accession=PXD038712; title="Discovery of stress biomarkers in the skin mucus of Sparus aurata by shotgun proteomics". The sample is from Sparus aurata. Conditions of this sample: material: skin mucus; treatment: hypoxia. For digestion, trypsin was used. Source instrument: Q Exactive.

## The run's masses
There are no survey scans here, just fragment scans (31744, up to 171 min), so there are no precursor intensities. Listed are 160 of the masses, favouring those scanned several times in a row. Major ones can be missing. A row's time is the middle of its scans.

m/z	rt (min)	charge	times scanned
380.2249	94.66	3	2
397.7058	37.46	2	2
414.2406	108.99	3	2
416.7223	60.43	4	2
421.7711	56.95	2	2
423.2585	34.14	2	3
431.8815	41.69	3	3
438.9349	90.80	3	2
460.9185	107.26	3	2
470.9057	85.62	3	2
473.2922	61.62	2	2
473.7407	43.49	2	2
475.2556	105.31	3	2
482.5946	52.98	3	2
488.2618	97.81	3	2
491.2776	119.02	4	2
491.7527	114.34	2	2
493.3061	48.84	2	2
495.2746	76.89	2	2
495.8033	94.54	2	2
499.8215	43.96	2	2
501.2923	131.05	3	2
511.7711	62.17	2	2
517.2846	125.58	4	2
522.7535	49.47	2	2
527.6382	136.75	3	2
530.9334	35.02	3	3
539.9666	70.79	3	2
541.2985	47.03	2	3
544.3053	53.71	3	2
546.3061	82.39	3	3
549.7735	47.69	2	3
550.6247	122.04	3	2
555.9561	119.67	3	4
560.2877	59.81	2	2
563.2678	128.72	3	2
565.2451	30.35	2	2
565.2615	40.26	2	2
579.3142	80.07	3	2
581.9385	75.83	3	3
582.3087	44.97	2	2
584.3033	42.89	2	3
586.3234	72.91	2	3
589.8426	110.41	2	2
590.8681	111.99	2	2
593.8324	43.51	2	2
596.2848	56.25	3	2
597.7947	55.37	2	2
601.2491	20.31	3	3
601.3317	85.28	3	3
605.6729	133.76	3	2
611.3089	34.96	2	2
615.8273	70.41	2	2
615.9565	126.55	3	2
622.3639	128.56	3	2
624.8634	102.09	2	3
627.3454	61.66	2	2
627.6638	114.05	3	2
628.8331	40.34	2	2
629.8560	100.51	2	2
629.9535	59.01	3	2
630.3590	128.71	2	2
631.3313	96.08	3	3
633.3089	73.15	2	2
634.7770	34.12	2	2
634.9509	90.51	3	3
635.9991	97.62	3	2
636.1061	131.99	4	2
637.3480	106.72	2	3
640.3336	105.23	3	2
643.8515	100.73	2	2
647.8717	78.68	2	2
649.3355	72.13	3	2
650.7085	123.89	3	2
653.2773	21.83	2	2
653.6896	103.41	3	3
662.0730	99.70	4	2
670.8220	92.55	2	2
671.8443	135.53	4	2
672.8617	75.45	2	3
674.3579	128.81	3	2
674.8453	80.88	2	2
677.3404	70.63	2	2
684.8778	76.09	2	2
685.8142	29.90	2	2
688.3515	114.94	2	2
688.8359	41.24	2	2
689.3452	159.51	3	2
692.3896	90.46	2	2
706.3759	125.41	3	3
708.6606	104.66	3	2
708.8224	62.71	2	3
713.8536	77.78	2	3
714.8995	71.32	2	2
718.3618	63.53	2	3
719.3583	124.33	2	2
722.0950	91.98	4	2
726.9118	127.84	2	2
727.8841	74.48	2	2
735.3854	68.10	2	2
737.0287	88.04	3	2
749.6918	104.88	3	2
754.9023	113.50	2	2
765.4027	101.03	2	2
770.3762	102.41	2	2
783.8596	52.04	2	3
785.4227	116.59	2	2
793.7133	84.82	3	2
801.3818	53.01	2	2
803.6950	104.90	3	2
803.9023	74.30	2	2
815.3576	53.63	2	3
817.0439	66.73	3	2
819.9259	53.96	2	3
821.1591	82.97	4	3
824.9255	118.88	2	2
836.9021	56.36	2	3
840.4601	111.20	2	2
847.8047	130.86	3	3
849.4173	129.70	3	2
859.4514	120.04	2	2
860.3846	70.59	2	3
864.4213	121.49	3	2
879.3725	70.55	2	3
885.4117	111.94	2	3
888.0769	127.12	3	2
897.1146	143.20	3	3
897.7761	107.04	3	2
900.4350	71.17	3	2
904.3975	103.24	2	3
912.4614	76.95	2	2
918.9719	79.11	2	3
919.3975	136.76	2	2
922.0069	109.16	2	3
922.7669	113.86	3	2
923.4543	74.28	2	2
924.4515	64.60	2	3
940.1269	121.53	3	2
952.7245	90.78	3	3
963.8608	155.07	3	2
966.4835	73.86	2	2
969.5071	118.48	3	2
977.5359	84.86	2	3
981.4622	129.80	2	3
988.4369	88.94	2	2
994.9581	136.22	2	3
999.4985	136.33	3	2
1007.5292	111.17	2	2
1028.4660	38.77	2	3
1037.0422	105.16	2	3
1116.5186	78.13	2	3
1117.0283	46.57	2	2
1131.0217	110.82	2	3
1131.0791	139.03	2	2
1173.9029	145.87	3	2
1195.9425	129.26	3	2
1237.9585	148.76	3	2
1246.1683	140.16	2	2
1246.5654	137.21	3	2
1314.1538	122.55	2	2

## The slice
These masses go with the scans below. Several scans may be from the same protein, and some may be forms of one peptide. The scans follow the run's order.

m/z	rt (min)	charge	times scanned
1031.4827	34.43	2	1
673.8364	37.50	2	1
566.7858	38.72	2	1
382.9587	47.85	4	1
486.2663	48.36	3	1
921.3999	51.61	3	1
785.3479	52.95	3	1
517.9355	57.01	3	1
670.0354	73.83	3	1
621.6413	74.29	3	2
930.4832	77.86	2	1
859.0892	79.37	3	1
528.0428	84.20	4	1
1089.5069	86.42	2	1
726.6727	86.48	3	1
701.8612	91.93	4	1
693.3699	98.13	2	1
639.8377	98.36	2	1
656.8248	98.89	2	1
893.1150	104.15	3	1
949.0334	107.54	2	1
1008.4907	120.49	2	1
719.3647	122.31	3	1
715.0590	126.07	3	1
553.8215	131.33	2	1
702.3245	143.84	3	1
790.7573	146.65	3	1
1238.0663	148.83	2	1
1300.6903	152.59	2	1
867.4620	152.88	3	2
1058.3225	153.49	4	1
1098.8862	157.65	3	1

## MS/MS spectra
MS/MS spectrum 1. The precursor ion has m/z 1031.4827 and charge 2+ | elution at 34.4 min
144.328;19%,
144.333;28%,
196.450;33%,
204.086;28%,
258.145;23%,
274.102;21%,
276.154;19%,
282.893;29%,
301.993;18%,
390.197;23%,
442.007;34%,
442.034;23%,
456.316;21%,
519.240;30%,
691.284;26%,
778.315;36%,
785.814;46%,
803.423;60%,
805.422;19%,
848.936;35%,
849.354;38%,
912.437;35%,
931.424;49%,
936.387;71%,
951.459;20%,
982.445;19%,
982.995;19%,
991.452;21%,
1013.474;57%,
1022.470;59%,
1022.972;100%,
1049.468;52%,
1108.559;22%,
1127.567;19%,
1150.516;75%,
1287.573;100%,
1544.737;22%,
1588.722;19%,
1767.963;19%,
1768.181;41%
Peaks accounted for: 276.154 y2 +EK, 390.197 y3 +N, 519.240 y4 +E, 691.284 y6 +GD, 778.315 y7 +S, 849.354 y8 +A, 936.387 y9 +S, 1049.468 y10 +I, 1150.516 y11 +T, 1287.573 y12 +H, 1588.722 y15 +STL, 931.424 y18++ +SGE, 912.437 b9, 1013.474 b10 +T, 258.145 y2-H2O, 1108.559 b11-H2O, 1022.470 precursor-H2O++, 1022.972 precursor-NH3++, 274.102 int(SGE)
What it could be:
* VTSGESTLHTISASGDENEK, confident, 99%

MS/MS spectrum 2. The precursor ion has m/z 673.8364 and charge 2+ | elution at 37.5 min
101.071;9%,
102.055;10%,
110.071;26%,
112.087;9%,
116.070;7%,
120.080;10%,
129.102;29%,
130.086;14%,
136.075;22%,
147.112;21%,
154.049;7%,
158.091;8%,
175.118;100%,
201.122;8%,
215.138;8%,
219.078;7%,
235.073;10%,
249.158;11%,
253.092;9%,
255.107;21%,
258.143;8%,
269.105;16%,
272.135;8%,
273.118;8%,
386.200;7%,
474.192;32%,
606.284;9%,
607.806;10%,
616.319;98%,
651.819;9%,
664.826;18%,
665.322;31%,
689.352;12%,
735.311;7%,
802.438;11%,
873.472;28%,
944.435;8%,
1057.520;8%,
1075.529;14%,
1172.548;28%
Peaks accounted for: 175.118 y1 +R, 689.352 y6, 802.438 y7 +L, 873.472 y8 +A, 1075.529 y10 +SD, 616.319 y11++ +R, 272.135 b2 +DR, 474.192 b4 +SD, 944.435 b9, 1057.520 b10 +I, 1172.548 b11 +D, 158.091 y1-NH3, 273.118 y2-NH3, 386.200 y3-NH3, 607.806 y11-NH3++, 255.107 b2-NH3, 664.826 precursor-H2O++, 665.322 precursor-NH3++, 112.087 Imm-R-NH3
What it could be:
* DRSDALNTAIDR, confident, 99%

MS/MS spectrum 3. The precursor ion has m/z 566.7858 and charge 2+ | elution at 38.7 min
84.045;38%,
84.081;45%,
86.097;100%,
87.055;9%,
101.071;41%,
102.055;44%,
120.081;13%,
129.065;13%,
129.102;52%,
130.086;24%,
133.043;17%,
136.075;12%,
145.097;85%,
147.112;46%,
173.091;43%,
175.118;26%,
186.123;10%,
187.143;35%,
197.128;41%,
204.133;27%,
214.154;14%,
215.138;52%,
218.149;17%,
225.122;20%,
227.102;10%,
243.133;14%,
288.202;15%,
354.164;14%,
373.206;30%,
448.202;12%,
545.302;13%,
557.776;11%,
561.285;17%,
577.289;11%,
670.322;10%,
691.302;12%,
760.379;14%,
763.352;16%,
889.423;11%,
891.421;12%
Peaks accounted for: 147.112 y1 +K, 373.206 y3 +PE, 691.302 y6 +C[+57.0215]GT, 891.421 y8 +SL, 129.102 y1-H2O, 130.086 y1-NH3, 225.122 b2-NH3, 101.071 a1, 214.154 a2, 557.776 precursor-H2O++, 84.045 Imm-E-H2O, 84.081 Imm-K-NH3, 86.097 Imm-L/I, 102.055 Imm-E, 133.043 Imm-C(cam)
What it could be:
* QLSLC[+57.0215]GTPEK, fairly confident, 90%

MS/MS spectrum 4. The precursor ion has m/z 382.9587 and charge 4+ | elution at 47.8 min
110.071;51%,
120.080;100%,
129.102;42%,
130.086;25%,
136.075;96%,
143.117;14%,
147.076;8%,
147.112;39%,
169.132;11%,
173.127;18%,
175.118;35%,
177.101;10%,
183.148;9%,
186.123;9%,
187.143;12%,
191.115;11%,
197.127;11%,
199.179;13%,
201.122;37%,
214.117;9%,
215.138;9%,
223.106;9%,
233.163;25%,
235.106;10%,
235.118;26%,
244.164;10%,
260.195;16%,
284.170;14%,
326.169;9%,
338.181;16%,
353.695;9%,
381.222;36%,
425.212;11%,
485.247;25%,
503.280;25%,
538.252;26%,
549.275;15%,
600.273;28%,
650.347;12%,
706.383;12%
Peaks accounted for: 147.112 y1 +K, 284.170 y2 +H, 381.222 y3 +P, 191.115 y3++, 706.383 y6 +PID, 353.695 y6++, 201.122 b2 +LS, 129.102 y1-H2O, 130.086 y1-NH3, 173.127 a2, 326.169 int(PID), 338.181 int(SLH), 425.212 int(SLHS), 110.071 Imm-H
What it could be:
* LSLHSPTSPIDPHK, fairly confident, 90%

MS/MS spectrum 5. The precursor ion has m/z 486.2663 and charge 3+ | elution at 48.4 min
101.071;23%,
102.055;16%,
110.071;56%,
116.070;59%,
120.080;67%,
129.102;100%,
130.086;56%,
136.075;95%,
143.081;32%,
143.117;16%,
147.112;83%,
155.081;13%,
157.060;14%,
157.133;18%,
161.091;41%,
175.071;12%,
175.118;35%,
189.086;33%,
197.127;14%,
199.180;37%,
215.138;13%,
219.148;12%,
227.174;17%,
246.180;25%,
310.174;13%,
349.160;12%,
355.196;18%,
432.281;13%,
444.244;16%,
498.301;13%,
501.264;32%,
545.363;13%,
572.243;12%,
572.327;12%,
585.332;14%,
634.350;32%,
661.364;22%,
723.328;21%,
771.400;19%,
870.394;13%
Peaks accounted for: 147.112 y1 +K, 246.180 y2 +V, 432.281 y4 +SV, 545.363 y5 +L, 634.350 y13++, 189.086 b2 +ST, 129.102 y1-H2O, 130.086 y1-NH3, 161.091 a2, 349.160 int(PGGH), 110.071 Imm-H
What it could be:
* STPGGHSTSVLSVVK selected as M+1, fairly confident, 90%

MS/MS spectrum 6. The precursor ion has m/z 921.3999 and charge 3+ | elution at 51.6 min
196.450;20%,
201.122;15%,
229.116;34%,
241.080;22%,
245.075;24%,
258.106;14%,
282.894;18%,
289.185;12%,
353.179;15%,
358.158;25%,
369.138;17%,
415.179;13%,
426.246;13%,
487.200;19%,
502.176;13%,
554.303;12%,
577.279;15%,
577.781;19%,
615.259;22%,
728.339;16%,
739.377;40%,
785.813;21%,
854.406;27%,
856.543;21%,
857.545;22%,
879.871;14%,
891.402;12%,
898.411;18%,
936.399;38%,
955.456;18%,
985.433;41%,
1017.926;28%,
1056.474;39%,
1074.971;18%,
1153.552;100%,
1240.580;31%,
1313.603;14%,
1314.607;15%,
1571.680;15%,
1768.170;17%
Peaks accounted for: 289.185 y3 +AAK, 426.246 y4 +H, 554.303 y5 +Q, 739.377 y7 +GQ, 854.406 y8 +D, 955.456 y9 +T, 1153.552 y11 +PT, 577.279 y11++, 1240.580 y12 +S, 1571.680 y15 +SDE, 936.399 y18++ +NGE, 1017.926 y19++ +Y, 229.116 b2 +LD, 358.158 b3 +E, 487.200 b4 +E, 615.259 b5 +Q, 728.339 b6 +L, 891.402 b7 +Y, 201.122 a2, 245.075 int(DE), 258.106 int(EQ), 415.179 int(ESPT), 502.176 int(DEEQ), 577.781 y11++ isotope
What it could be:
* LDEEQLYNGESDESPTTDGQQHAAK, fairly confident, 90%

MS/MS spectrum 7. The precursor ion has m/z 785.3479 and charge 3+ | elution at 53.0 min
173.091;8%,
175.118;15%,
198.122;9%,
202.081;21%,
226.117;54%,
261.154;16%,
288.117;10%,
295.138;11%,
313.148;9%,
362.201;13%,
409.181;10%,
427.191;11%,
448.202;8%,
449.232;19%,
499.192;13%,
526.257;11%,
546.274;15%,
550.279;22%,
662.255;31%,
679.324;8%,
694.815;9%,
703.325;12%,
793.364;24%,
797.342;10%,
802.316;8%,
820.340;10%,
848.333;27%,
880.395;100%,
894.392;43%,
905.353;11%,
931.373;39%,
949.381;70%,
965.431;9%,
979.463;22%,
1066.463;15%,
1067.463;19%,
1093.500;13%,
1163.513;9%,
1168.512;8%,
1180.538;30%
Peaks accounted for: 261.154 y2 +NK, 362.201 y3 +T, 449.232 y4 +S, 550.279 y5 +T, 679.324 y6 +E, 793.364 y7 +N, 880.395 y8 +S, 979.463 y9 +V, 1093.500 y10 +N, 1180.538 y11 +S, 703.325 y13++ +PQ, 499.192 b4, 662.255 b5 +Y, 848.333 b6 +W, 949.381 b7 +T, 173.091 y3-NH3++, 1163.513 y11-NH3, 694.815 y13-NH3++, 931.373 b7-H2O, 820.340 a6, 198.122 int(PQ-CO), 202.081 int(SN), 226.117 int(PQ), 295.138 int(PQS-H2O), 313.148 int(PQS), 427.191 int(PQSN), 526.257 int(PQSNV)
What it could be:
* MTEHYWTPQSNVSNETSTNK, confident, 99%

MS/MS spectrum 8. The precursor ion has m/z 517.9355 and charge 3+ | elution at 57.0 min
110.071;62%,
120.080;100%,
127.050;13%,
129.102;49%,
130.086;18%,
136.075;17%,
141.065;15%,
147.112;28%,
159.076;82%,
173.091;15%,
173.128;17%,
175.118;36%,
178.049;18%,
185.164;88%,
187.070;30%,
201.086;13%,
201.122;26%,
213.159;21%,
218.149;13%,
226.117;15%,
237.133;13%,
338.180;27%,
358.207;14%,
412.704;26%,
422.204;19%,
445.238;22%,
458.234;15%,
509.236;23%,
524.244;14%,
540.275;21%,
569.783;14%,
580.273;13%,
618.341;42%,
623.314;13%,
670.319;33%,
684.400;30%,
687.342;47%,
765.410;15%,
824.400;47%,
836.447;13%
Peaks accounted for: 175.118 y1 +R, 540.275 y4 +TYT, 687.342 y5 +F, 824.400 y6 +H, 412.704 y6++, 569.783 y10++, 670.319 y12++ +SN, 213.159 b2 +IV, 422.204 y3-NH3, 185.164 a2, 110.071 Imm-H, 120.080 Imm-F, 136.075 Imm-Y
What it could be:
* IVSNGSGIHFTYTR, fairly confident, 90%
Likely co-fragmented peptide: DASLHVFSDASGAM[+15.9949]K (3+, m/z 517.91): 147.112 y1, 187.070 b2, 509.236 y5, 524.244 b5, 580.273 y6, 623.314 b6

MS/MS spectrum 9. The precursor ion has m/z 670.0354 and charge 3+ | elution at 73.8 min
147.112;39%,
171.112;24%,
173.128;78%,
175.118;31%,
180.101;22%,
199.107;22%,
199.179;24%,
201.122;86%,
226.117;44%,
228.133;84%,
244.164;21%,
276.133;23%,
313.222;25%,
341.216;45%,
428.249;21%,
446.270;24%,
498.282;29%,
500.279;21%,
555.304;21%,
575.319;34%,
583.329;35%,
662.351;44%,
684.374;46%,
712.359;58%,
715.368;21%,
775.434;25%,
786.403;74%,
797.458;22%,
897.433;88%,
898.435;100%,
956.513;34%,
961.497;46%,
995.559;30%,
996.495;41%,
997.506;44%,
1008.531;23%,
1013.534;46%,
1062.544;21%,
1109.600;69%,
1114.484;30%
Peaks accounted for: 175.118 y1 +R, 446.270 y4 +AVT, 583.329 y5 +H, 684.374 y6 +T, 797.458 y7 +L, 995.559 y9 +PT, 498.282 y9++, 1109.600 y11 +GG, 555.304 y11++, 715.368 b7, 786.403 b8 +A, 956.513 b10 +LG, 1013.534 b11 +G
What it could be:
* RLEAASSALGGPTLTHAVTR, confident, 99%
Likely co-fragmented peptide: GGLLVGQPDEVPR (2+, m/z 668.86): 228.133 b3, 341.216 b4, 500.279 y4, 712.359 y6, 897.433 y8

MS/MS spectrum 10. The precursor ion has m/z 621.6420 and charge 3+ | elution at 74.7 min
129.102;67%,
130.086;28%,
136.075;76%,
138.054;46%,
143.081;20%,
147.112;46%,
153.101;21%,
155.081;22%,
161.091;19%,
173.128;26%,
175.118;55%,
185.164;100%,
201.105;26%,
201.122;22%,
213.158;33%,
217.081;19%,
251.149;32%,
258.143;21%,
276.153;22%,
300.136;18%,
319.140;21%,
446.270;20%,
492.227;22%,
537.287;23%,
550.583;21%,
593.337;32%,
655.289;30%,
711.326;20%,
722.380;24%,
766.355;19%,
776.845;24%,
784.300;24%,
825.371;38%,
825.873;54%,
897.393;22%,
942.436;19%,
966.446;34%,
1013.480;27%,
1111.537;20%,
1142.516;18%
Peaks accounted for: 147.112 y1 +K, 276.153 y2 +E, 492.227 y4 +SE, 655.289 y5 +Y, 942.436 y8 +SSL, 1013.480 y9 +A, 1142.516 y10 +E, 711.326 y13++ +AAH, 776.845 y14++ +M, 825.371 y15++ +P, 550.583 y15+++, 213.158 b2 +LV, 129.102 y1-H2O, 130.086 y1-NH3, 258.143 y2-H2O, 319.140 y5-H2O++, 185.164 a2, 143.081 int(AA), 173.128 int(SL-CO), 201.122 int(SL), 217.081 int(SE), 300.136 int(PMA), 136.075 Imm-Y, 825.873 y15++ isotope
What it could be:
* LVPMAAHEASSLYSEEK selected as M+1, fairly confident, 90%

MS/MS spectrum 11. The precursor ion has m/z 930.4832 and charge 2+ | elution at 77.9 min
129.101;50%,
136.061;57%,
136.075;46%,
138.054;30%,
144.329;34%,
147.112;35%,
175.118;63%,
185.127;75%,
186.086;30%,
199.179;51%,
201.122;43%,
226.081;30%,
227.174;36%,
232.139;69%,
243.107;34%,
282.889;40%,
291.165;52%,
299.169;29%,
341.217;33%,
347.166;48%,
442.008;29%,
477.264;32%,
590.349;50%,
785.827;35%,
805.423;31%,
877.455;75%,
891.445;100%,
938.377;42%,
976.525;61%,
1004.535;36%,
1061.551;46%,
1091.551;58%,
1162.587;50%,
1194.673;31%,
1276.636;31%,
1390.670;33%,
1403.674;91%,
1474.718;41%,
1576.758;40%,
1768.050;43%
Peaks accounted for: 175.118 y1 +R, 232.139 y2 +G, 347.166 y3 +D, 891.445 y9, 1004.535 y10 +L, 1061.551 y11 +G, 1403.674 y15, 1474.718 y16 +A, 185.127 b2 +LA, 186.086 int(AGG)
What it could be:
* LAVTAGGNNGLSGSTLVDGR selected as M+1, fairly confident, 90%
Likely co-fragmented peptide: LLNQNNADVATDLSVGSK (2+, m/z 929.98): 147.112 y1, 227.174 b2, 291.165 y3, 341.217 b3, 477.264 y5, 590.349 y6, 877.455 y9, 976.525 y10, 1091.551 y11, 1162.587 y12, 1276.636 y13, 1390.670 y14

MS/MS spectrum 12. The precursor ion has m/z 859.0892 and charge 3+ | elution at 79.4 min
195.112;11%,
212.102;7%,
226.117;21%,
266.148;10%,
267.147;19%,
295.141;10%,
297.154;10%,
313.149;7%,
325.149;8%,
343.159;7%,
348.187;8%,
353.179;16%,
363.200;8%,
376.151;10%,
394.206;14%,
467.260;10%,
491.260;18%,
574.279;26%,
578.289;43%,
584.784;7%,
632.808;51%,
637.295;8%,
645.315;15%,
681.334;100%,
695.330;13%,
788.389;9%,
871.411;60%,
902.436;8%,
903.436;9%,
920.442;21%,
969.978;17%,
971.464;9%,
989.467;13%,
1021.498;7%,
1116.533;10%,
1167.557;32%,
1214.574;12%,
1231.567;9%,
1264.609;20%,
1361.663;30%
Peaks accounted for: 348.187 y3 +NSK, 574.279 y5 +PE, 645.315 y6 +A, 871.411 y8 +PE, 1167.557 y11 +PAQ, 1264.609 y12 +P, 632.808 y12++, 1361.663 y13 +P, 681.334 y13++, 969.978 y19++, 295.141 b2 +FF, 637.295 b6, 902.436 b9 +PPA, 989.467 b10 +S, 1214.574 b12 +PQ, 971.464 b10-H2O, 267.147 a2, 195.112 int(PP), 226.117 int(PQ), 266.148 int(PPA), 297.154 int(PAQ), 313.149 int(SPQ), 343.159 int(PGST), 353.179 int(PPAS), 363.200 int(PPPA), 394.206 int(PPAQ), 491.260 int(PPPAQ), 578.289 int(PPASPQ), 903.436 b9 isotope
What it could be:
* FFPGSTPPASPQPPPAQPEAPENSK, fairly confident, 90%

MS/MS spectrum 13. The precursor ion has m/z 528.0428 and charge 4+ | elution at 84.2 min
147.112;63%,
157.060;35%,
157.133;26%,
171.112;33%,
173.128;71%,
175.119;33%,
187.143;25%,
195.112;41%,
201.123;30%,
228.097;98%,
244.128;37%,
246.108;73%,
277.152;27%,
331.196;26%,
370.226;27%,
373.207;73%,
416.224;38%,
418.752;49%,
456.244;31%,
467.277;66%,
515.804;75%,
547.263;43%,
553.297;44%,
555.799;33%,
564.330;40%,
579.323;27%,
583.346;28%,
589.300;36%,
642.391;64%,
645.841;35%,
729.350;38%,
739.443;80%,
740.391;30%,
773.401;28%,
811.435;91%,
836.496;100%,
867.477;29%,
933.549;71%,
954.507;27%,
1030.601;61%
Peaks accounted for: 147.112 y1 +K, 373.207 y3 +PE, 583.346 y5 +PL, 729.350 b6, 589.300 b10++, 645.841 b11++ +I
What it could be:
* SRLEENHPTLIVHPLPEK, fairly confident, 90%

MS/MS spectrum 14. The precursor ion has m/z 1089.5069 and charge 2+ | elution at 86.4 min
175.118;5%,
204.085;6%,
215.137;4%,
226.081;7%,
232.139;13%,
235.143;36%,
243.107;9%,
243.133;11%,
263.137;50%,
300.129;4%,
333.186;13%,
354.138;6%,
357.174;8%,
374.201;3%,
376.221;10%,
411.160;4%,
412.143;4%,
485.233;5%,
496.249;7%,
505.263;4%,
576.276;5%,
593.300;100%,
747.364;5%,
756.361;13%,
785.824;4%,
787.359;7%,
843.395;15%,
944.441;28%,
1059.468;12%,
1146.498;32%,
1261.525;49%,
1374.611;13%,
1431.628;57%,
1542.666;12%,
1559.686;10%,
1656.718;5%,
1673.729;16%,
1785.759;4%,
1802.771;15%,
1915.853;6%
Peaks accounted for: 175.118 y1 +R, 232.139 y2 +G, 333.186 y3 +T, 496.249 y4 +Y, 593.300 y5 +P, 756.361 y6 +Y, 843.395 y7 +S, 944.441 y8 +T, 1059.468 y9 +D, 1146.498 y10 +S, 1261.525 y11 +D, 1374.611 y12 +I, 1431.628 y13 +G, 1559.686 y14 +Q, 1673.729 y15 +N, 1802.771 y16 +E, 1915.853 y17 +I, 263.137 b2 +YV, 376.221 b3 +I, 505.263 b4 +E, 747.364 b6 +NQ, 576.276 y5-NH3, 1542.666 y14-NH3, 1785.759 y16-NH3, 787.359 b7-NH3, 235.143 a2, 215.137 int(IE-CO), 243.107 int(NQ), 243.133 int(IE), 300.129 int(NQG), 357.174 int(IEN), 485.233 int(IENQ)
What it could be:
* YVIENQGIDSDTSYPYTGR, confident, 99%

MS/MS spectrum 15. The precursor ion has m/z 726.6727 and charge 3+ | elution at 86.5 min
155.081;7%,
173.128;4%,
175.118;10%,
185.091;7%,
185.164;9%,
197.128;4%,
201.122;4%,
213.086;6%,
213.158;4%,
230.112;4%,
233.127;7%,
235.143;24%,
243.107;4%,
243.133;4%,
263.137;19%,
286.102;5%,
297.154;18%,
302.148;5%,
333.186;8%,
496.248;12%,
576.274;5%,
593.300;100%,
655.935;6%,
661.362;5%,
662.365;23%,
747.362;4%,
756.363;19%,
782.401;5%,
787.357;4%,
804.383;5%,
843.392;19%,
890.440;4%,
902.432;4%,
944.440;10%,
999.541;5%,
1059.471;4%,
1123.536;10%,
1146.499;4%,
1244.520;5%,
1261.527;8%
The same neutral mass as scan 14, in a different charge state and at about the same time. The peaks in common include scan 14's y4, y5, y6, y7, y8, y9, y10 and y11.
Peaks accounted for: 175.118 y1 +R, 333.186 y3 +TG, 496.248 y4 +Y, 593.300 y5 +P, 297.154 y5++, 756.363 y6 +Y, 843.392 y7 +S, 944.440 y8 +T, 1059.471 y9 +D, 1146.499 y10 +S, 1261.527 y11 +D, 263.137 b2 +YV, 747.362 b6, 804.383 b7 +G, 576.274 y5-NH3, 787.357 b7-NH3, 235.143 a2, 185.164 int(VI-CO), 213.158 int(VI), 243.107 int(NQ), 243.133 int(IE)
What it could be:
* YVIENQGIDSDTSYPYTGR, confident, 99%

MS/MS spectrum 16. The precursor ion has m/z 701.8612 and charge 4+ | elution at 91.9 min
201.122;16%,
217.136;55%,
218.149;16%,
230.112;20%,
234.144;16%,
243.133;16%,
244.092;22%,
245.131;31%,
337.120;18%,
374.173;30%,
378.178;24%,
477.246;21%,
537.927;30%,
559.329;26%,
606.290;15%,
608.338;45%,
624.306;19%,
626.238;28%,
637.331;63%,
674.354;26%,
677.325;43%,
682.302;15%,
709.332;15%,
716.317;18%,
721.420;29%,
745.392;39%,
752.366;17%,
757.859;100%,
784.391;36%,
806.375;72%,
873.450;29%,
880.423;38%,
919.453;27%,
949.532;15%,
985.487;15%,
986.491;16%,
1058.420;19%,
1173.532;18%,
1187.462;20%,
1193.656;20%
Peaks accounted for: 559.329 y5, 674.354 y6 +D, 745.392 y7 +A, 873.450 y8 +Q, 709.332 y14++, 757.859 y15++ +P, 537.927 y16+++ +P, 245.131 b2 +ML, 374.173 b3 +E, 1193.656 b11, 217.136 a2, 243.133 int(LE)
What it could be:
* MLEVLGPKPDLPPGGSDDLQADAANRK, fairly confident, 90%

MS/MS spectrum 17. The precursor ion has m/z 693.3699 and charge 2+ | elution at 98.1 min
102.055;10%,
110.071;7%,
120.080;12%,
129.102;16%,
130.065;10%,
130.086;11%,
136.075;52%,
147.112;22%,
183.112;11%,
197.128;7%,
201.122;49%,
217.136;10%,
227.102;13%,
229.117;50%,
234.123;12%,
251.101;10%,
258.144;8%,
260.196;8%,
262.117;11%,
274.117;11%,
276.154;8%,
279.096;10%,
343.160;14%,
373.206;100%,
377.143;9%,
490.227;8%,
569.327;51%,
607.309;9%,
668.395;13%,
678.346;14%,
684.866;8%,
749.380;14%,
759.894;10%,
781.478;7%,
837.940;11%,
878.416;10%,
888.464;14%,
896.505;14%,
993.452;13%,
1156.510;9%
Peaks accounted for: 147.112 y1 +K, 276.154 y2 +E, 373.206 y3 +P, 569.327 y5 +PV, 668.395 y6 +V, 781.478 y7 +L, 896.505 y8 +D, 229.117 b2 +VE, 343.160 b3 +N, 490.227 b4 +F, 129.102 y1-H2O, 130.086 y1-NH3, 258.144 y2-H2O, 201.122 a2, 197.128 int(VP), 227.102 int(PE), 234.123 int(NF-CO), 262.117 int(NF), 377.143 int(NFD), 102.055 Imm-E, 120.080 Imm-F
What it could be:
* VENFDLVPVPEK, confident, 99%

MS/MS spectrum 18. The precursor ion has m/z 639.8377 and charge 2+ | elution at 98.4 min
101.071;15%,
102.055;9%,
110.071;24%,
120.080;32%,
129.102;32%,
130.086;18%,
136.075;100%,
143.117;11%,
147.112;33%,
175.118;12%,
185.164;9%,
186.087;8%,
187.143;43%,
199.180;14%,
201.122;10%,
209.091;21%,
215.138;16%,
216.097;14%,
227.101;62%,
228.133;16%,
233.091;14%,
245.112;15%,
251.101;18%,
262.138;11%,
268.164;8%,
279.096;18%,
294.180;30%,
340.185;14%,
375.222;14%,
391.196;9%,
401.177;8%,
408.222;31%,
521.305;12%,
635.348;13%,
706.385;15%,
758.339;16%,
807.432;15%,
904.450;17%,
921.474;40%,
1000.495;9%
Peaks accounted for: 147.112 y1 +K, 294.180 y2 +F, 408.222 y3 +N, 521.305 y4 +I, 635.348 y5 +N, 706.385 y6 +A, 807.432 y7 +T, 921.474 y8 +N, 245.112 b2 +[+42.0106]-TT, 129.102 y1-H2O, 130.086 y1-NH3, 391.196 y3-NH3, 904.450 y8-NH3, 227.101 b2-H2O, 340.185 b3-H2O, 186.087 int(AN), 187.143 int(TI-CO), 215.138 int(TI), 216.097 int(NT), 228.133 int(IN), 401.177 int(NTAN), 120.080 Imm-F
What it could be:
* [+42.0106]-TTINTANINFK, confident, 99%

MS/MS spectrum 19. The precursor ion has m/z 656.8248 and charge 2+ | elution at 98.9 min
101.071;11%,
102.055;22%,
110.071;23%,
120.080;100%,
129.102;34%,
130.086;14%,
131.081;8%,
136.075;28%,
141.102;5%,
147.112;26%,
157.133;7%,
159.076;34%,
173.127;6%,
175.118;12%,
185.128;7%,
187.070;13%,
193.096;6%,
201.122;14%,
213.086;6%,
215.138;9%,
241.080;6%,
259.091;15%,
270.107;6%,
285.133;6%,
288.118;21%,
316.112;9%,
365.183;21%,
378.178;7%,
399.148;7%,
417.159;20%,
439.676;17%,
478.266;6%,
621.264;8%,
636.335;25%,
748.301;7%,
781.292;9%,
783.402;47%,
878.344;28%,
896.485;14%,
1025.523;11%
Peaks accounted for: 147.112 y1 +K, 365.183 y3 +SM, 478.266 y4 +I, 636.335 y6 +GT, 783.402 y7 +F, 896.485 y8 +I, 1025.523 y9 +E, 159.076 b2 +TG, 288.118 b3 +E, 417.159 b4 +E, 129.102 y1-H2O, 130.086 y1-NH3, 270.107 b3-H2O, 399.148 b4-H2O, 131.081 a2, 173.127 int(IS-CO), 187.070 int(GE), 201.122 int(IS), 215.138 int(TI), 241.080 int(EE-H2O), 259.091 int(EE), 316.112 int(GEE), 102.055 Imm-E, 120.080 Imm-F
What it could be:
* TGEEIFGTISMK, confident, 99%

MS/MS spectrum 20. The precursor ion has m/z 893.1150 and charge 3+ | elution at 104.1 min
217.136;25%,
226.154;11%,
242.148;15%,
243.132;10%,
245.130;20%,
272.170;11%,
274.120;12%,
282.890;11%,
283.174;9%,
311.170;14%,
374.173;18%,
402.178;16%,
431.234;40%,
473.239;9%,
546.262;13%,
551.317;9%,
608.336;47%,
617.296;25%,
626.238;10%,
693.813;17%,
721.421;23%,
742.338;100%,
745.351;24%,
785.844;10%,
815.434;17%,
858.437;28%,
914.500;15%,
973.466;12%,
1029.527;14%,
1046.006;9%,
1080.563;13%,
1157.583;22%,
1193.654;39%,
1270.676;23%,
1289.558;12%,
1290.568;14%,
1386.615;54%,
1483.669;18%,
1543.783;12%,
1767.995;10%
Peaks accounted for: 431.234 y4, 546.262 y5 +D, 617.296 y6 +A, 745.351 y7 +Q, 858.437 y8 +L, 973.466 y9 +D, 1289.558 y13, 1386.615 y14 +P, 693.813 y14++, 1483.669 y15 +P, 742.338 y15++, 1046.006 y21++, 245.130 b2 +ML, 374.173 b3 +E, 473.239 b4 +V, 1080.563 b10, 1193.654 b11 +L, 217.136 a2, 226.154 int(PK), 242.148 int(LQ), 243.132 int(LE), 283.174 int(GPK), 551.317 int(PKPDL), 1290.568 y13 isotope
What it could be:
* MLEVLGPKPDLPPGGSDDLQADAANR selected as M+1, confident, 99%

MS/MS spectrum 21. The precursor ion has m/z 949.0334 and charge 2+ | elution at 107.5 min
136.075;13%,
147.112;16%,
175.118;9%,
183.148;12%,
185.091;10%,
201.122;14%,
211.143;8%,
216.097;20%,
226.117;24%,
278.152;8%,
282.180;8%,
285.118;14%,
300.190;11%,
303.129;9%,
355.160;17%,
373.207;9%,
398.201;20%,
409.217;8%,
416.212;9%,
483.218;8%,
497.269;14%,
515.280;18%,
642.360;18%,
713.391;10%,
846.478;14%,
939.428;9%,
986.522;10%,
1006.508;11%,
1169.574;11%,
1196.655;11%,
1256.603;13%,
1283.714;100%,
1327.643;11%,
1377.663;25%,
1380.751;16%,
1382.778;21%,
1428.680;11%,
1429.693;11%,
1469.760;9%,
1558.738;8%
Peaks accounted for: 147.112 y1 +K, 1283.714 y13, 642.360 y13++, 1382.778 y14 +V, 216.097 b2 +SQ, 303.129 b3 +S, 416.212 b4 +L, 515.280 b5 +V, 285.118 b3-H2O, 398.201 b4-H2O, 497.269 b5-H2O, 185.091 int(SP), 201.122 int(SL), 282.180 int(SLV-H2O), 300.190 int(SLV)
What it could be:
* SQSLVVPPVSASTVLSPTK, fairly confident, 90%
Likely co-fragmented peptide: LPQETASYC[+57.0215]PLQVSFR (2+, m/z 948.47): 175.118 y1, 211.143 b2, 409.217 y3, 846.478 y7, 1006.508 y8, 1169.574 y9, 1256.603 y10, 1327.643 y11, 1428.680 y12

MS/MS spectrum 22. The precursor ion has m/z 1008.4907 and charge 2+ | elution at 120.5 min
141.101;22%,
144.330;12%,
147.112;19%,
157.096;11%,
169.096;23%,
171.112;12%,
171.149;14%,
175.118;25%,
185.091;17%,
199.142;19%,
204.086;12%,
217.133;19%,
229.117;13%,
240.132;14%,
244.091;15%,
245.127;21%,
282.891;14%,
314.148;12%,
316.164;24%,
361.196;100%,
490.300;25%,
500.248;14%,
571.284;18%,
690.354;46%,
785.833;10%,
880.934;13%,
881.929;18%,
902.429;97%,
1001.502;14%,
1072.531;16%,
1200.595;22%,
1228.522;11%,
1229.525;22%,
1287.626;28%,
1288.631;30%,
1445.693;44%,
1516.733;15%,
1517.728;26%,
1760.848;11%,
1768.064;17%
Peaks accounted for: 175.118 y1 +R, 361.196 y2 +W, 690.354 y5 +TID, 902.429 y7 +PD, 1001.502 y8 +V, 1072.531 y9 +A, 1200.595 y11 +GA, 1287.626 y12 +S, 1445.693 y14 +GT, 1516.733 y15 +A, 1760.848 y17 +PF, 880.934 y17++, 169.096 b2 +AP, 500.248 b5 +SPF, 571.284 b6 +A, 141.101 a2, 157.096 int(PS-CO), 171.112 int(AV), 185.091 int(PS), 217.133 int(PF-CO), 229.117 int(ID), 245.127 int(PF), 316.164 int(PFA), 1288.631 y12 isotope, 1517.728 y15 isotope
What it could be:
* APSPFAGTSGAAVPDTIDWR, confident, 99%

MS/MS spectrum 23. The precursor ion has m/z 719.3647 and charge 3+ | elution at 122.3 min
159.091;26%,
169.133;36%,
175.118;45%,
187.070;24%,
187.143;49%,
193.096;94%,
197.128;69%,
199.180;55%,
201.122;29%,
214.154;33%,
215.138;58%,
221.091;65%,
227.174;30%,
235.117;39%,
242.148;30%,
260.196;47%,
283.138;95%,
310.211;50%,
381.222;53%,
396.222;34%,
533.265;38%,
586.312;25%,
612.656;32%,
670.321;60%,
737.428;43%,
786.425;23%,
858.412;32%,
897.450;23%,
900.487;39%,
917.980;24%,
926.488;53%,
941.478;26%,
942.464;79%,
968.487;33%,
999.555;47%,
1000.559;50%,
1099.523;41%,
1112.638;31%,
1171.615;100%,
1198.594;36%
Peaks accounted for: 533.265 y5, 670.321 y6 +H, 897.450 y8 +NI, 968.487 y9 +A, 1099.523 y10 +M, 1198.594 y11 +V, 917.980 y17++, 221.091 b2 +GY, 193.096 a2, 283.138 int(PGQ), 396.222 int(PGQI)
What it could be:
* GYTPGQIIQVMANIHNQSGK, fairly confident, 90%
Likely co-fragmented peptide: LRLPAGEYVIVPSTFEPHK (3+, m/z 718.40): 381.222 y3, 737.428 b7, 900.487 b8, 942.464 y8, 999.555 b9, 1112.638 b10

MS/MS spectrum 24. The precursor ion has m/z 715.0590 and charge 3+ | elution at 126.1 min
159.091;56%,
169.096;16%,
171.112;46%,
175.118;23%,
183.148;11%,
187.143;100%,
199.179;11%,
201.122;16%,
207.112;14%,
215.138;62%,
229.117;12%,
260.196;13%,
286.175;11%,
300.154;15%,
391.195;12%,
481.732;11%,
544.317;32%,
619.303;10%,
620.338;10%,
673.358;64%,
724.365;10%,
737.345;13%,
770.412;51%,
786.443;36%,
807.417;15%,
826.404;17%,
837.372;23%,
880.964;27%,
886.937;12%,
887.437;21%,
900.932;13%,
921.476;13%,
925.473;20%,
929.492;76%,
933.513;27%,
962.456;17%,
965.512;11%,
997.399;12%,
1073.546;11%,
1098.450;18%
Peaks accounted for: 544.317 y5, 673.358 y6 +E, 786.443 y7 +I, 933.513 y8 +F, 880.964 y15++, 929.492 y16++ +P, 215.138 b2 +TL, 286.175 b3 +A, 187.143 a2, 169.096 int(AP), 300.154 int(IEG)
What it could be:
* TLAPPLFQENVFIEGSRPK, fairly confident, 90%

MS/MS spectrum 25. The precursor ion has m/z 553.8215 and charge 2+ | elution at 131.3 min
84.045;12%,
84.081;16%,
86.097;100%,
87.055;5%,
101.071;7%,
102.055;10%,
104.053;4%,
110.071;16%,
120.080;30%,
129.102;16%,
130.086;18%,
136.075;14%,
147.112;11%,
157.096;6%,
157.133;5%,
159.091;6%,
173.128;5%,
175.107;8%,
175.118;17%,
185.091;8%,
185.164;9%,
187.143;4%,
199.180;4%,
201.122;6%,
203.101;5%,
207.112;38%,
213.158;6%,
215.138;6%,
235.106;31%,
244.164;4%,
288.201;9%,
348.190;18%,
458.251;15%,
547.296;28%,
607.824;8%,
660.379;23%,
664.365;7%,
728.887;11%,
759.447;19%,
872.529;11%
Peaks accounted for: 175.118 y1 +R, 547.296 y4 +PFQ, 660.379 y5 +L, 759.447 y6 +V, 872.529 y7 +L, 235.106 b2 +SF, 348.190 b3 +L, 207.112 a2, 185.164 int(LV-CO), 213.158 int(LV), 84.045 Imm-Q-NH3, 86.097 Imm-L/I, 101.071 Imm-Q, 120.080 Imm-F
What it could be:
* SFLVLPFQR, confident, 99%

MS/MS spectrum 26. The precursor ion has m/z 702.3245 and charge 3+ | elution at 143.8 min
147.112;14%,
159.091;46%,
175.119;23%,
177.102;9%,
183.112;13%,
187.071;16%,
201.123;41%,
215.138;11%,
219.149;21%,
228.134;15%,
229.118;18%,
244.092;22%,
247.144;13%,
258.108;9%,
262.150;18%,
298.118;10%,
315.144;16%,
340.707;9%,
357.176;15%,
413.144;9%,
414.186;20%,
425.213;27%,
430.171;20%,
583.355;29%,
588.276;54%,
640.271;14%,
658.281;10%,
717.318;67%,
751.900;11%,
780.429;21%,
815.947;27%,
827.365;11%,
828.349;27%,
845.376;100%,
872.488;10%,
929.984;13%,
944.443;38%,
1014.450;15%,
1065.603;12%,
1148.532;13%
Peaks accounted for: 175.119 y1 +R, 262.150 y2 +S, 425.213 y3 +Y, 588.276 y4 +Y, 717.318 y5 +E, 845.376 y6 +Q, 944.443 y7 +V, 1148.532 y9 +GF, 229.118 b2 +EV, 658.281 b5 +WQD, 1014.450 b9, 827.365 y6-H2O, 828.349 y6-NH3, 414.186 y6-H2O++, 640.271 b5-H2O, 201.123 a2, 187.071 int(GE), 219.149 int(FV-CO), 228.134 int(VQ), 244.092 int(QD), 247.144 int(FV), 258.108 int(QE), 315.144 int(WQ), 357.176 int(QDL), 430.171 int(WQD), 159.091 Imm-W
What it could be:
* EVWQDLGEGFVQEYYSR, confident, 99%

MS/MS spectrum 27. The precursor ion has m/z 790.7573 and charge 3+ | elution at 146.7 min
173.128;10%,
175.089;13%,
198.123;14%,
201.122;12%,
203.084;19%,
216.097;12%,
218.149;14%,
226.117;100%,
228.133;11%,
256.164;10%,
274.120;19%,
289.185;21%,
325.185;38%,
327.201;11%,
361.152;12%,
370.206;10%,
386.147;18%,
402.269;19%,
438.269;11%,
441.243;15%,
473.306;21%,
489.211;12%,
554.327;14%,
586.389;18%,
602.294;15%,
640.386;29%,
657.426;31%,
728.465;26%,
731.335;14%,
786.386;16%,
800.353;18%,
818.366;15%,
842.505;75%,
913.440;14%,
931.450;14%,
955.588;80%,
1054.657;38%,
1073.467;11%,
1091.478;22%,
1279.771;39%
Peaks accounted for: 218.149 y2 +AK, 289.185 y3 +A, 402.269 y4 +L, 473.306 y5 +A, 586.389 y6 +L, 657.426 y7 +A, 728.465 y8 +A, 842.505 y9 +N, 955.588 y10 +I, 1054.657 y11 +V, 1279.771 y13 +PQ, 640.386 y13++, 203.084 b2 +MA, 274.120 b3 +A, 361.152 b4 +S, 489.211 b5 +Q, 602.294 b6 +L, 731.335 b7 +E, 818.366 b8 +S, 931.450 b9 +L, 1091.478 b10 +C[+57.0215], 201.122 y2-NH3, 800.353 b8-H2O, 913.440 b9-H2O, 1073.467 b10-H2O, 175.089 a2, 198.123 int(PQ-CO), 216.097 int(SQ), 226.117 int(PQ), 228.133 int(QV), 256.164 int(AAL), 325.185 int(PQV), 327.201 int(VIN), 370.206 int(INAA), 386.147 int(C[+57.0215]PQ), 438.269 int(PQVI)
What it could be:
* MAASQLESLC[+57.0215]PQVINAALALAAK, confident, 99%

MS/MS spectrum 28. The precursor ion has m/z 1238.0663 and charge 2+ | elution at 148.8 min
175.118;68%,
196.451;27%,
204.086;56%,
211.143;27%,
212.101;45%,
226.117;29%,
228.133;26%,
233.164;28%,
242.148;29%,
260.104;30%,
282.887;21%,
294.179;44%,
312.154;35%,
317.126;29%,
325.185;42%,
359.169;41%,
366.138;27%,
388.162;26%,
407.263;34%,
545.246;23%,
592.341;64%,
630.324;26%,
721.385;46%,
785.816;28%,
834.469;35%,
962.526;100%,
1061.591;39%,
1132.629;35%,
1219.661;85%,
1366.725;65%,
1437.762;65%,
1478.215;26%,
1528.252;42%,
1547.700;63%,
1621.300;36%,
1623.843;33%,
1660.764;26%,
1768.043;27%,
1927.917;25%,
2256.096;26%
Peaks accounted for: 294.179 y2 +FK, 407.263 y3 +L, 592.341 y5 +GQ, 721.385 y6 +E, 834.469 y7 +L, 962.526 y9 +GA, 1061.591 y10 +V, 1132.629 y11 +A, 1219.661 y12 +S, 1366.725 y13 +F, 1437.762 y14 +A, 1623.843 y15 +W, 1927.917 y18 +GSC[+57.0215], 260.104 b2 +MQ, 317.126 b3 +G, 388.162 b4 +A, 228.133 int(AVG), 242.148 int(QL)
What it could be:
* MQGAC[+57.0215]GSC[+57.0215]WAFSAVGALEGQLFK, confident, 99%

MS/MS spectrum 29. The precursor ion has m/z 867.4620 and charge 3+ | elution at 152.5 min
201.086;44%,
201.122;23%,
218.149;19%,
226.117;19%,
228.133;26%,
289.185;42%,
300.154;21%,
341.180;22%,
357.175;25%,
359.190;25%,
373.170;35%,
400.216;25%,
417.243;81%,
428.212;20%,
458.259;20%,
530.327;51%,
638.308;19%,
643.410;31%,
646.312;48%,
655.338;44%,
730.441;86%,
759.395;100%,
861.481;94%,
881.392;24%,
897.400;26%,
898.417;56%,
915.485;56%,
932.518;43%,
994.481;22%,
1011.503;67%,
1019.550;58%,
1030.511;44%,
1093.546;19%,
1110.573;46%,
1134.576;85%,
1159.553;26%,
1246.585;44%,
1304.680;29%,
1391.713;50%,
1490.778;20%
Peaks accounted for: 218.149 y2 +AK, 289.185 y3 +A, 417.243 y4 +Q, 530.327 y5 +I, 643.410 y6 +L, 730.441 y7 +S, 861.481 y8 +M, 932.518 y9 +A, 1019.550 y10 +S, 1134.576 y11 +D, 1304.680 y13 +GL, 1391.713 y14 +S, 1490.778 y15 +V, 201.086 b2 +AE, 300.154 b3 +V, 428.212 b4 +Q, 655.338 b6 +NL, 898.417 b9 +GGE, 1011.503 b10 +L, 1110.573 b11 +V, 201.122 y2-NH3, 400.216 y4-NH3, 915.485 y9-NH3, 638.308 b6-NH3, 881.392 b9-NH3, 994.481 b10-NH3, 1093.546 b11-NH3, 228.133 int(VQ), 357.175 int(EVQ), 373.170 int(SGLD)
What it could be:
* AEVQNLGGELVVSGLDSAMSLIQAAK, confident, 99%

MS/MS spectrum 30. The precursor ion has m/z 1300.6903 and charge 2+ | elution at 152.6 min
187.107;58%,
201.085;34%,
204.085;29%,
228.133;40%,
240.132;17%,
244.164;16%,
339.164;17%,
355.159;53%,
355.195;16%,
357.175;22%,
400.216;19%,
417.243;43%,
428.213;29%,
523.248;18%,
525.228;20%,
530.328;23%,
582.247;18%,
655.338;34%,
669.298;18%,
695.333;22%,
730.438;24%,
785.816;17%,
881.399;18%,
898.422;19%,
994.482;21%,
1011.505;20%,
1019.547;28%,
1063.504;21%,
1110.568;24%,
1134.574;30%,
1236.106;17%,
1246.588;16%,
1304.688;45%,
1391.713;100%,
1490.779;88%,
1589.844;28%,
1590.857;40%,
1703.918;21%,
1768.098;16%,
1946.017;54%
The same neutral mass as scan 29, in a different charge state and at about the same time. The peaks in common include that scan's y4, y5, y7, y10, y11, y13, y14 and y15.
Peaks accounted for: 417.243 y4, 530.328 y5 +I, 730.438 y7 +SL, 1019.547 y10 +SAM, 1134.574 y11 +D, 1304.688 y13 +GL, 1391.713 y14 +S, 1490.779 y15 +V, 1589.844 y16 +V, 1946.017 y20, 201.085 b2 +AE, 428.213 b4 +VQ, 655.338 b6 +NL, 898.422 b9 +GGE, 1011.505 b10 +L, 1110.568 b11 +V, 400.216 y4-NH3, 525.228 b5-NH3, 695.333 b7-NH3, 881.399 b9-NH3, 994.482 b10-NH3, 187.107 int(VS), 228.133 int(VQ), 339.164 int(EVQ-H2O), 357.175 int(EVQ), 1590.857 y16 isotope
What it could be:
* AEVQNLGGELVVSGLDSAMSLIQAAK, fairly confident, 90%

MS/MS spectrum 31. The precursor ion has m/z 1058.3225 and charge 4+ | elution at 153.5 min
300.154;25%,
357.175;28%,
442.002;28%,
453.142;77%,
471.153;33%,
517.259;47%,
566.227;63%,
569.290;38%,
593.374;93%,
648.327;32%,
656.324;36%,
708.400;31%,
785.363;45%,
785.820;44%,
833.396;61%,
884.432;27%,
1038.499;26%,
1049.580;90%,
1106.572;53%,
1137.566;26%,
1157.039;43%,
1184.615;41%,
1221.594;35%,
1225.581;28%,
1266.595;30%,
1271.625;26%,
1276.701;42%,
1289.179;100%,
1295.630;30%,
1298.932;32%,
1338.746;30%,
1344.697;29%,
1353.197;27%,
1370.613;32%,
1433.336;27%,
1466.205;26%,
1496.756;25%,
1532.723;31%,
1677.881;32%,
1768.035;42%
Peaks accounted for: 593.374 y5, 708.400 y6 +D, 1049.580 y9 +PML, 1276.701 y11 +VQ, 1677.881 y15, 1289.179 y24++, 1353.197 y25++ +Q, 656.324 b6, 785.363 b7 +E, 1344.697 y25-NH3++, 1038.499 b10-H2O, 1137.566 b11-H2O, 1225.581 b12-NH3, 1295.630 b13-H2O, 357.175 int(VGAE)
What it could be:
* LNADEIEIASVSALVQPLGVGAEYLNSSLVQPMLDPVIHK, tentative, 60%

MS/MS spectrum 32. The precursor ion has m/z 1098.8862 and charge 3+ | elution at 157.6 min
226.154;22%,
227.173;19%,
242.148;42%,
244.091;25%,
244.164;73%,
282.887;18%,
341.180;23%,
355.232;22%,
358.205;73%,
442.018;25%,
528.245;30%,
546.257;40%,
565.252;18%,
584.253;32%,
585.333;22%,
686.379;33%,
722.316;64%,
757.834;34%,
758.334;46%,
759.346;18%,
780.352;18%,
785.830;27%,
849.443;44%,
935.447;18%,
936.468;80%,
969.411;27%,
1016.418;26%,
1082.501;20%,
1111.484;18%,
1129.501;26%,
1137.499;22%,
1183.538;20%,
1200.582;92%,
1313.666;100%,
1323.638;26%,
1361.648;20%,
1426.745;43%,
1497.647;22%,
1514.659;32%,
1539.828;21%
Peaks accounted for: 244.164 y2 +PK, 358.205 y3 +N, 585.333 y5 +NL, 686.379 y6 +T, 849.443 y7 +Y, 936.468 y8 +S, 1200.582 y10 +TY, 1313.666 y11 +I, 1426.745 y12 +I, 1539.828 y13 +L, 546.257 b5, 758.334 b7 +PD, 1016.418 b9 +EE, 1129.501 b10 +I, 1514.659 b14, 226.154 y2-H2O, 341.180 y3-NH3, 1082.501 y9-NH3, 528.245 b5-H2O, 1111.484 b10-H2O, 227.173 int(LI), 242.148 int(IQ), 244.091 int(NE), 355.232 int(IQL), 584.253 int(PDEEI)
What it could be:
* IAMETPDEEIANEAIQLIITYSYTNLNPK, confident, 99%

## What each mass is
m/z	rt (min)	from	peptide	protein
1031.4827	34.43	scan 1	VTSGESTLHTISASGDENEK	Proteoglycan 4-like (A0A671XEP0)
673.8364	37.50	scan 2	DRSDALNTAIDR	ctnna1
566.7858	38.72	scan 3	QLSLC[+57.0215]GTPEK	usp24
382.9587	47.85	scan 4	LSLHSPTSPIDPHK	Proteoglycan 4-like (A0A671XEP0)
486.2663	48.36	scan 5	STPGGHSTSVLSVVK selected as M+1	Proteoglycan 4-like (A0A671XEP0)
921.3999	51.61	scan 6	LDEEQLYNGESDESPTTDGQQHAAK	Proteoglycan 4-like (A0A671XEP0)
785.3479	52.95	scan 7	MTEHYWTPQSNVSNETSTNK	usp24
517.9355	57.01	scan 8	IVSNGSGIHFTYTR	hnrnph1
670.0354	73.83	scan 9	RLEAASSALGGPTLTHAVTR	usp24
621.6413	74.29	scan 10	LVPMAAHEASSLYSEEK selected as M+1	-
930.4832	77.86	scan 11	LAVTAGGNNGLSGSTLVDGR selected as M+1	usp24
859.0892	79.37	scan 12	FFPGSTPPASPQPPPAQPEAPENSK	Proteoglycan 4-like (A0A671XEP0)
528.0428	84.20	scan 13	SRLEENHPTLIVHPLPEK	SNX7
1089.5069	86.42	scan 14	YVIENQGIDSDTSYPYTGR	a variant or close relative of CTSS
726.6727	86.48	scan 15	YVIENQGIDSDTSYPYTGR	a variant or close relative of CTSS
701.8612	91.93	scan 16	MLEVLGPKPDLPPGGSDDLQADAANRK	GSN
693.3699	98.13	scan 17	VENFDLVPVPEK	GSN
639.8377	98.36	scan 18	[+42.0106]-TTINTANINFK	ctnna1
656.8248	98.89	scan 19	TGEEIFGTISMK	PRMT1
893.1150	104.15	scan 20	MLEVLGPKPDLPPGGSDDLQADAANR selected as M+1	GSN
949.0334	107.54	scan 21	SQSLVVPPVSASTVLSPTK	Proteoglycan 4-like (A0A671XEP0)
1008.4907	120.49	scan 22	APSPFAGTSGAAVPDTIDWR	CTSS
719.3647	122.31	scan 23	GYTPGQIIQVMANIHNQSGK	arrdc1a
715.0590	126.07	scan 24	TLAPPLFQENVFIEGSRPK	Proteoglycan 4-like (A0A671XEP0)
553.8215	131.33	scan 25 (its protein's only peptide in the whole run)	SFLVLPFQR	DH domain-containing protein (A0A671WHW8) (rests on one peptide)
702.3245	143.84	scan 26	EVWQDLGEGFVQEYYSR	NTF2-related export protein (A0A671U1T9)
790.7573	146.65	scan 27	MAASQLESLC[+57.0215]PQVINAALALAAK	ctnna1
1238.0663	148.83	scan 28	MQGAC[+57.0215]GSC[+57.0215]WAFSAVGALEGQLFK	CTSS
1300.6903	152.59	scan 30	AEVQNLGGELVVSGLDSAMSLIQAAK	ctnna1
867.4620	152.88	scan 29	AEVQNLGGELVVSGLDSAMSLIQAAK	ctnna1
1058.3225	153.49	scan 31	LNADEIEIASVSALVQPLGVGAEYLNSSLVQPMLDPVIHK (uncertain)	usp24, if the peptide is right
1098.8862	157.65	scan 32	IAMETPDEEIANEAIQLIITYSYTNLNPK	usp24

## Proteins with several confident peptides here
- Scans 1, 4, 5, 6, 12, 21 and 24: 7 peptides of Proteoglycan 4-like (LOC115566136, A0A671XEP0). These scans cover residues 109-127, 253-277, 551-570, 685-709, 988-1002, 1543-1561 and 1595-1608 of its 1717 residues.
- Scans 2, 18, 27, 29 and 30: 4 peptides of Catenin alpha-1 (ctnna1, A0A671TZE5). These scans cover residues 70-80, 427-438, 520-542 and 866-891 of its 975 residues.
- Scans 3, 7, 9, 11 and 32: 5 peptides of Ubiquitin carboxyl-terminal hydrolase 24 (usp24, A0A671UTA1). These scans cover residues 684-703, 831-859, 878-897, 1285-1294 and 2531-2550 of its 2616 residues. Scan 31 may belong here too.
- Scans 14, 15, 22 and 28: 3 peptides of Cystein proteinase inhibitor protein salarin (CTSS, A0A671VG63) or of its close relatives.
- Scans 16, 17 and 20: 3 peptides of Gelsolin (GSN, A0A671YZN2). These scans cover residues 62-73 and 259-285 of its 770 residues.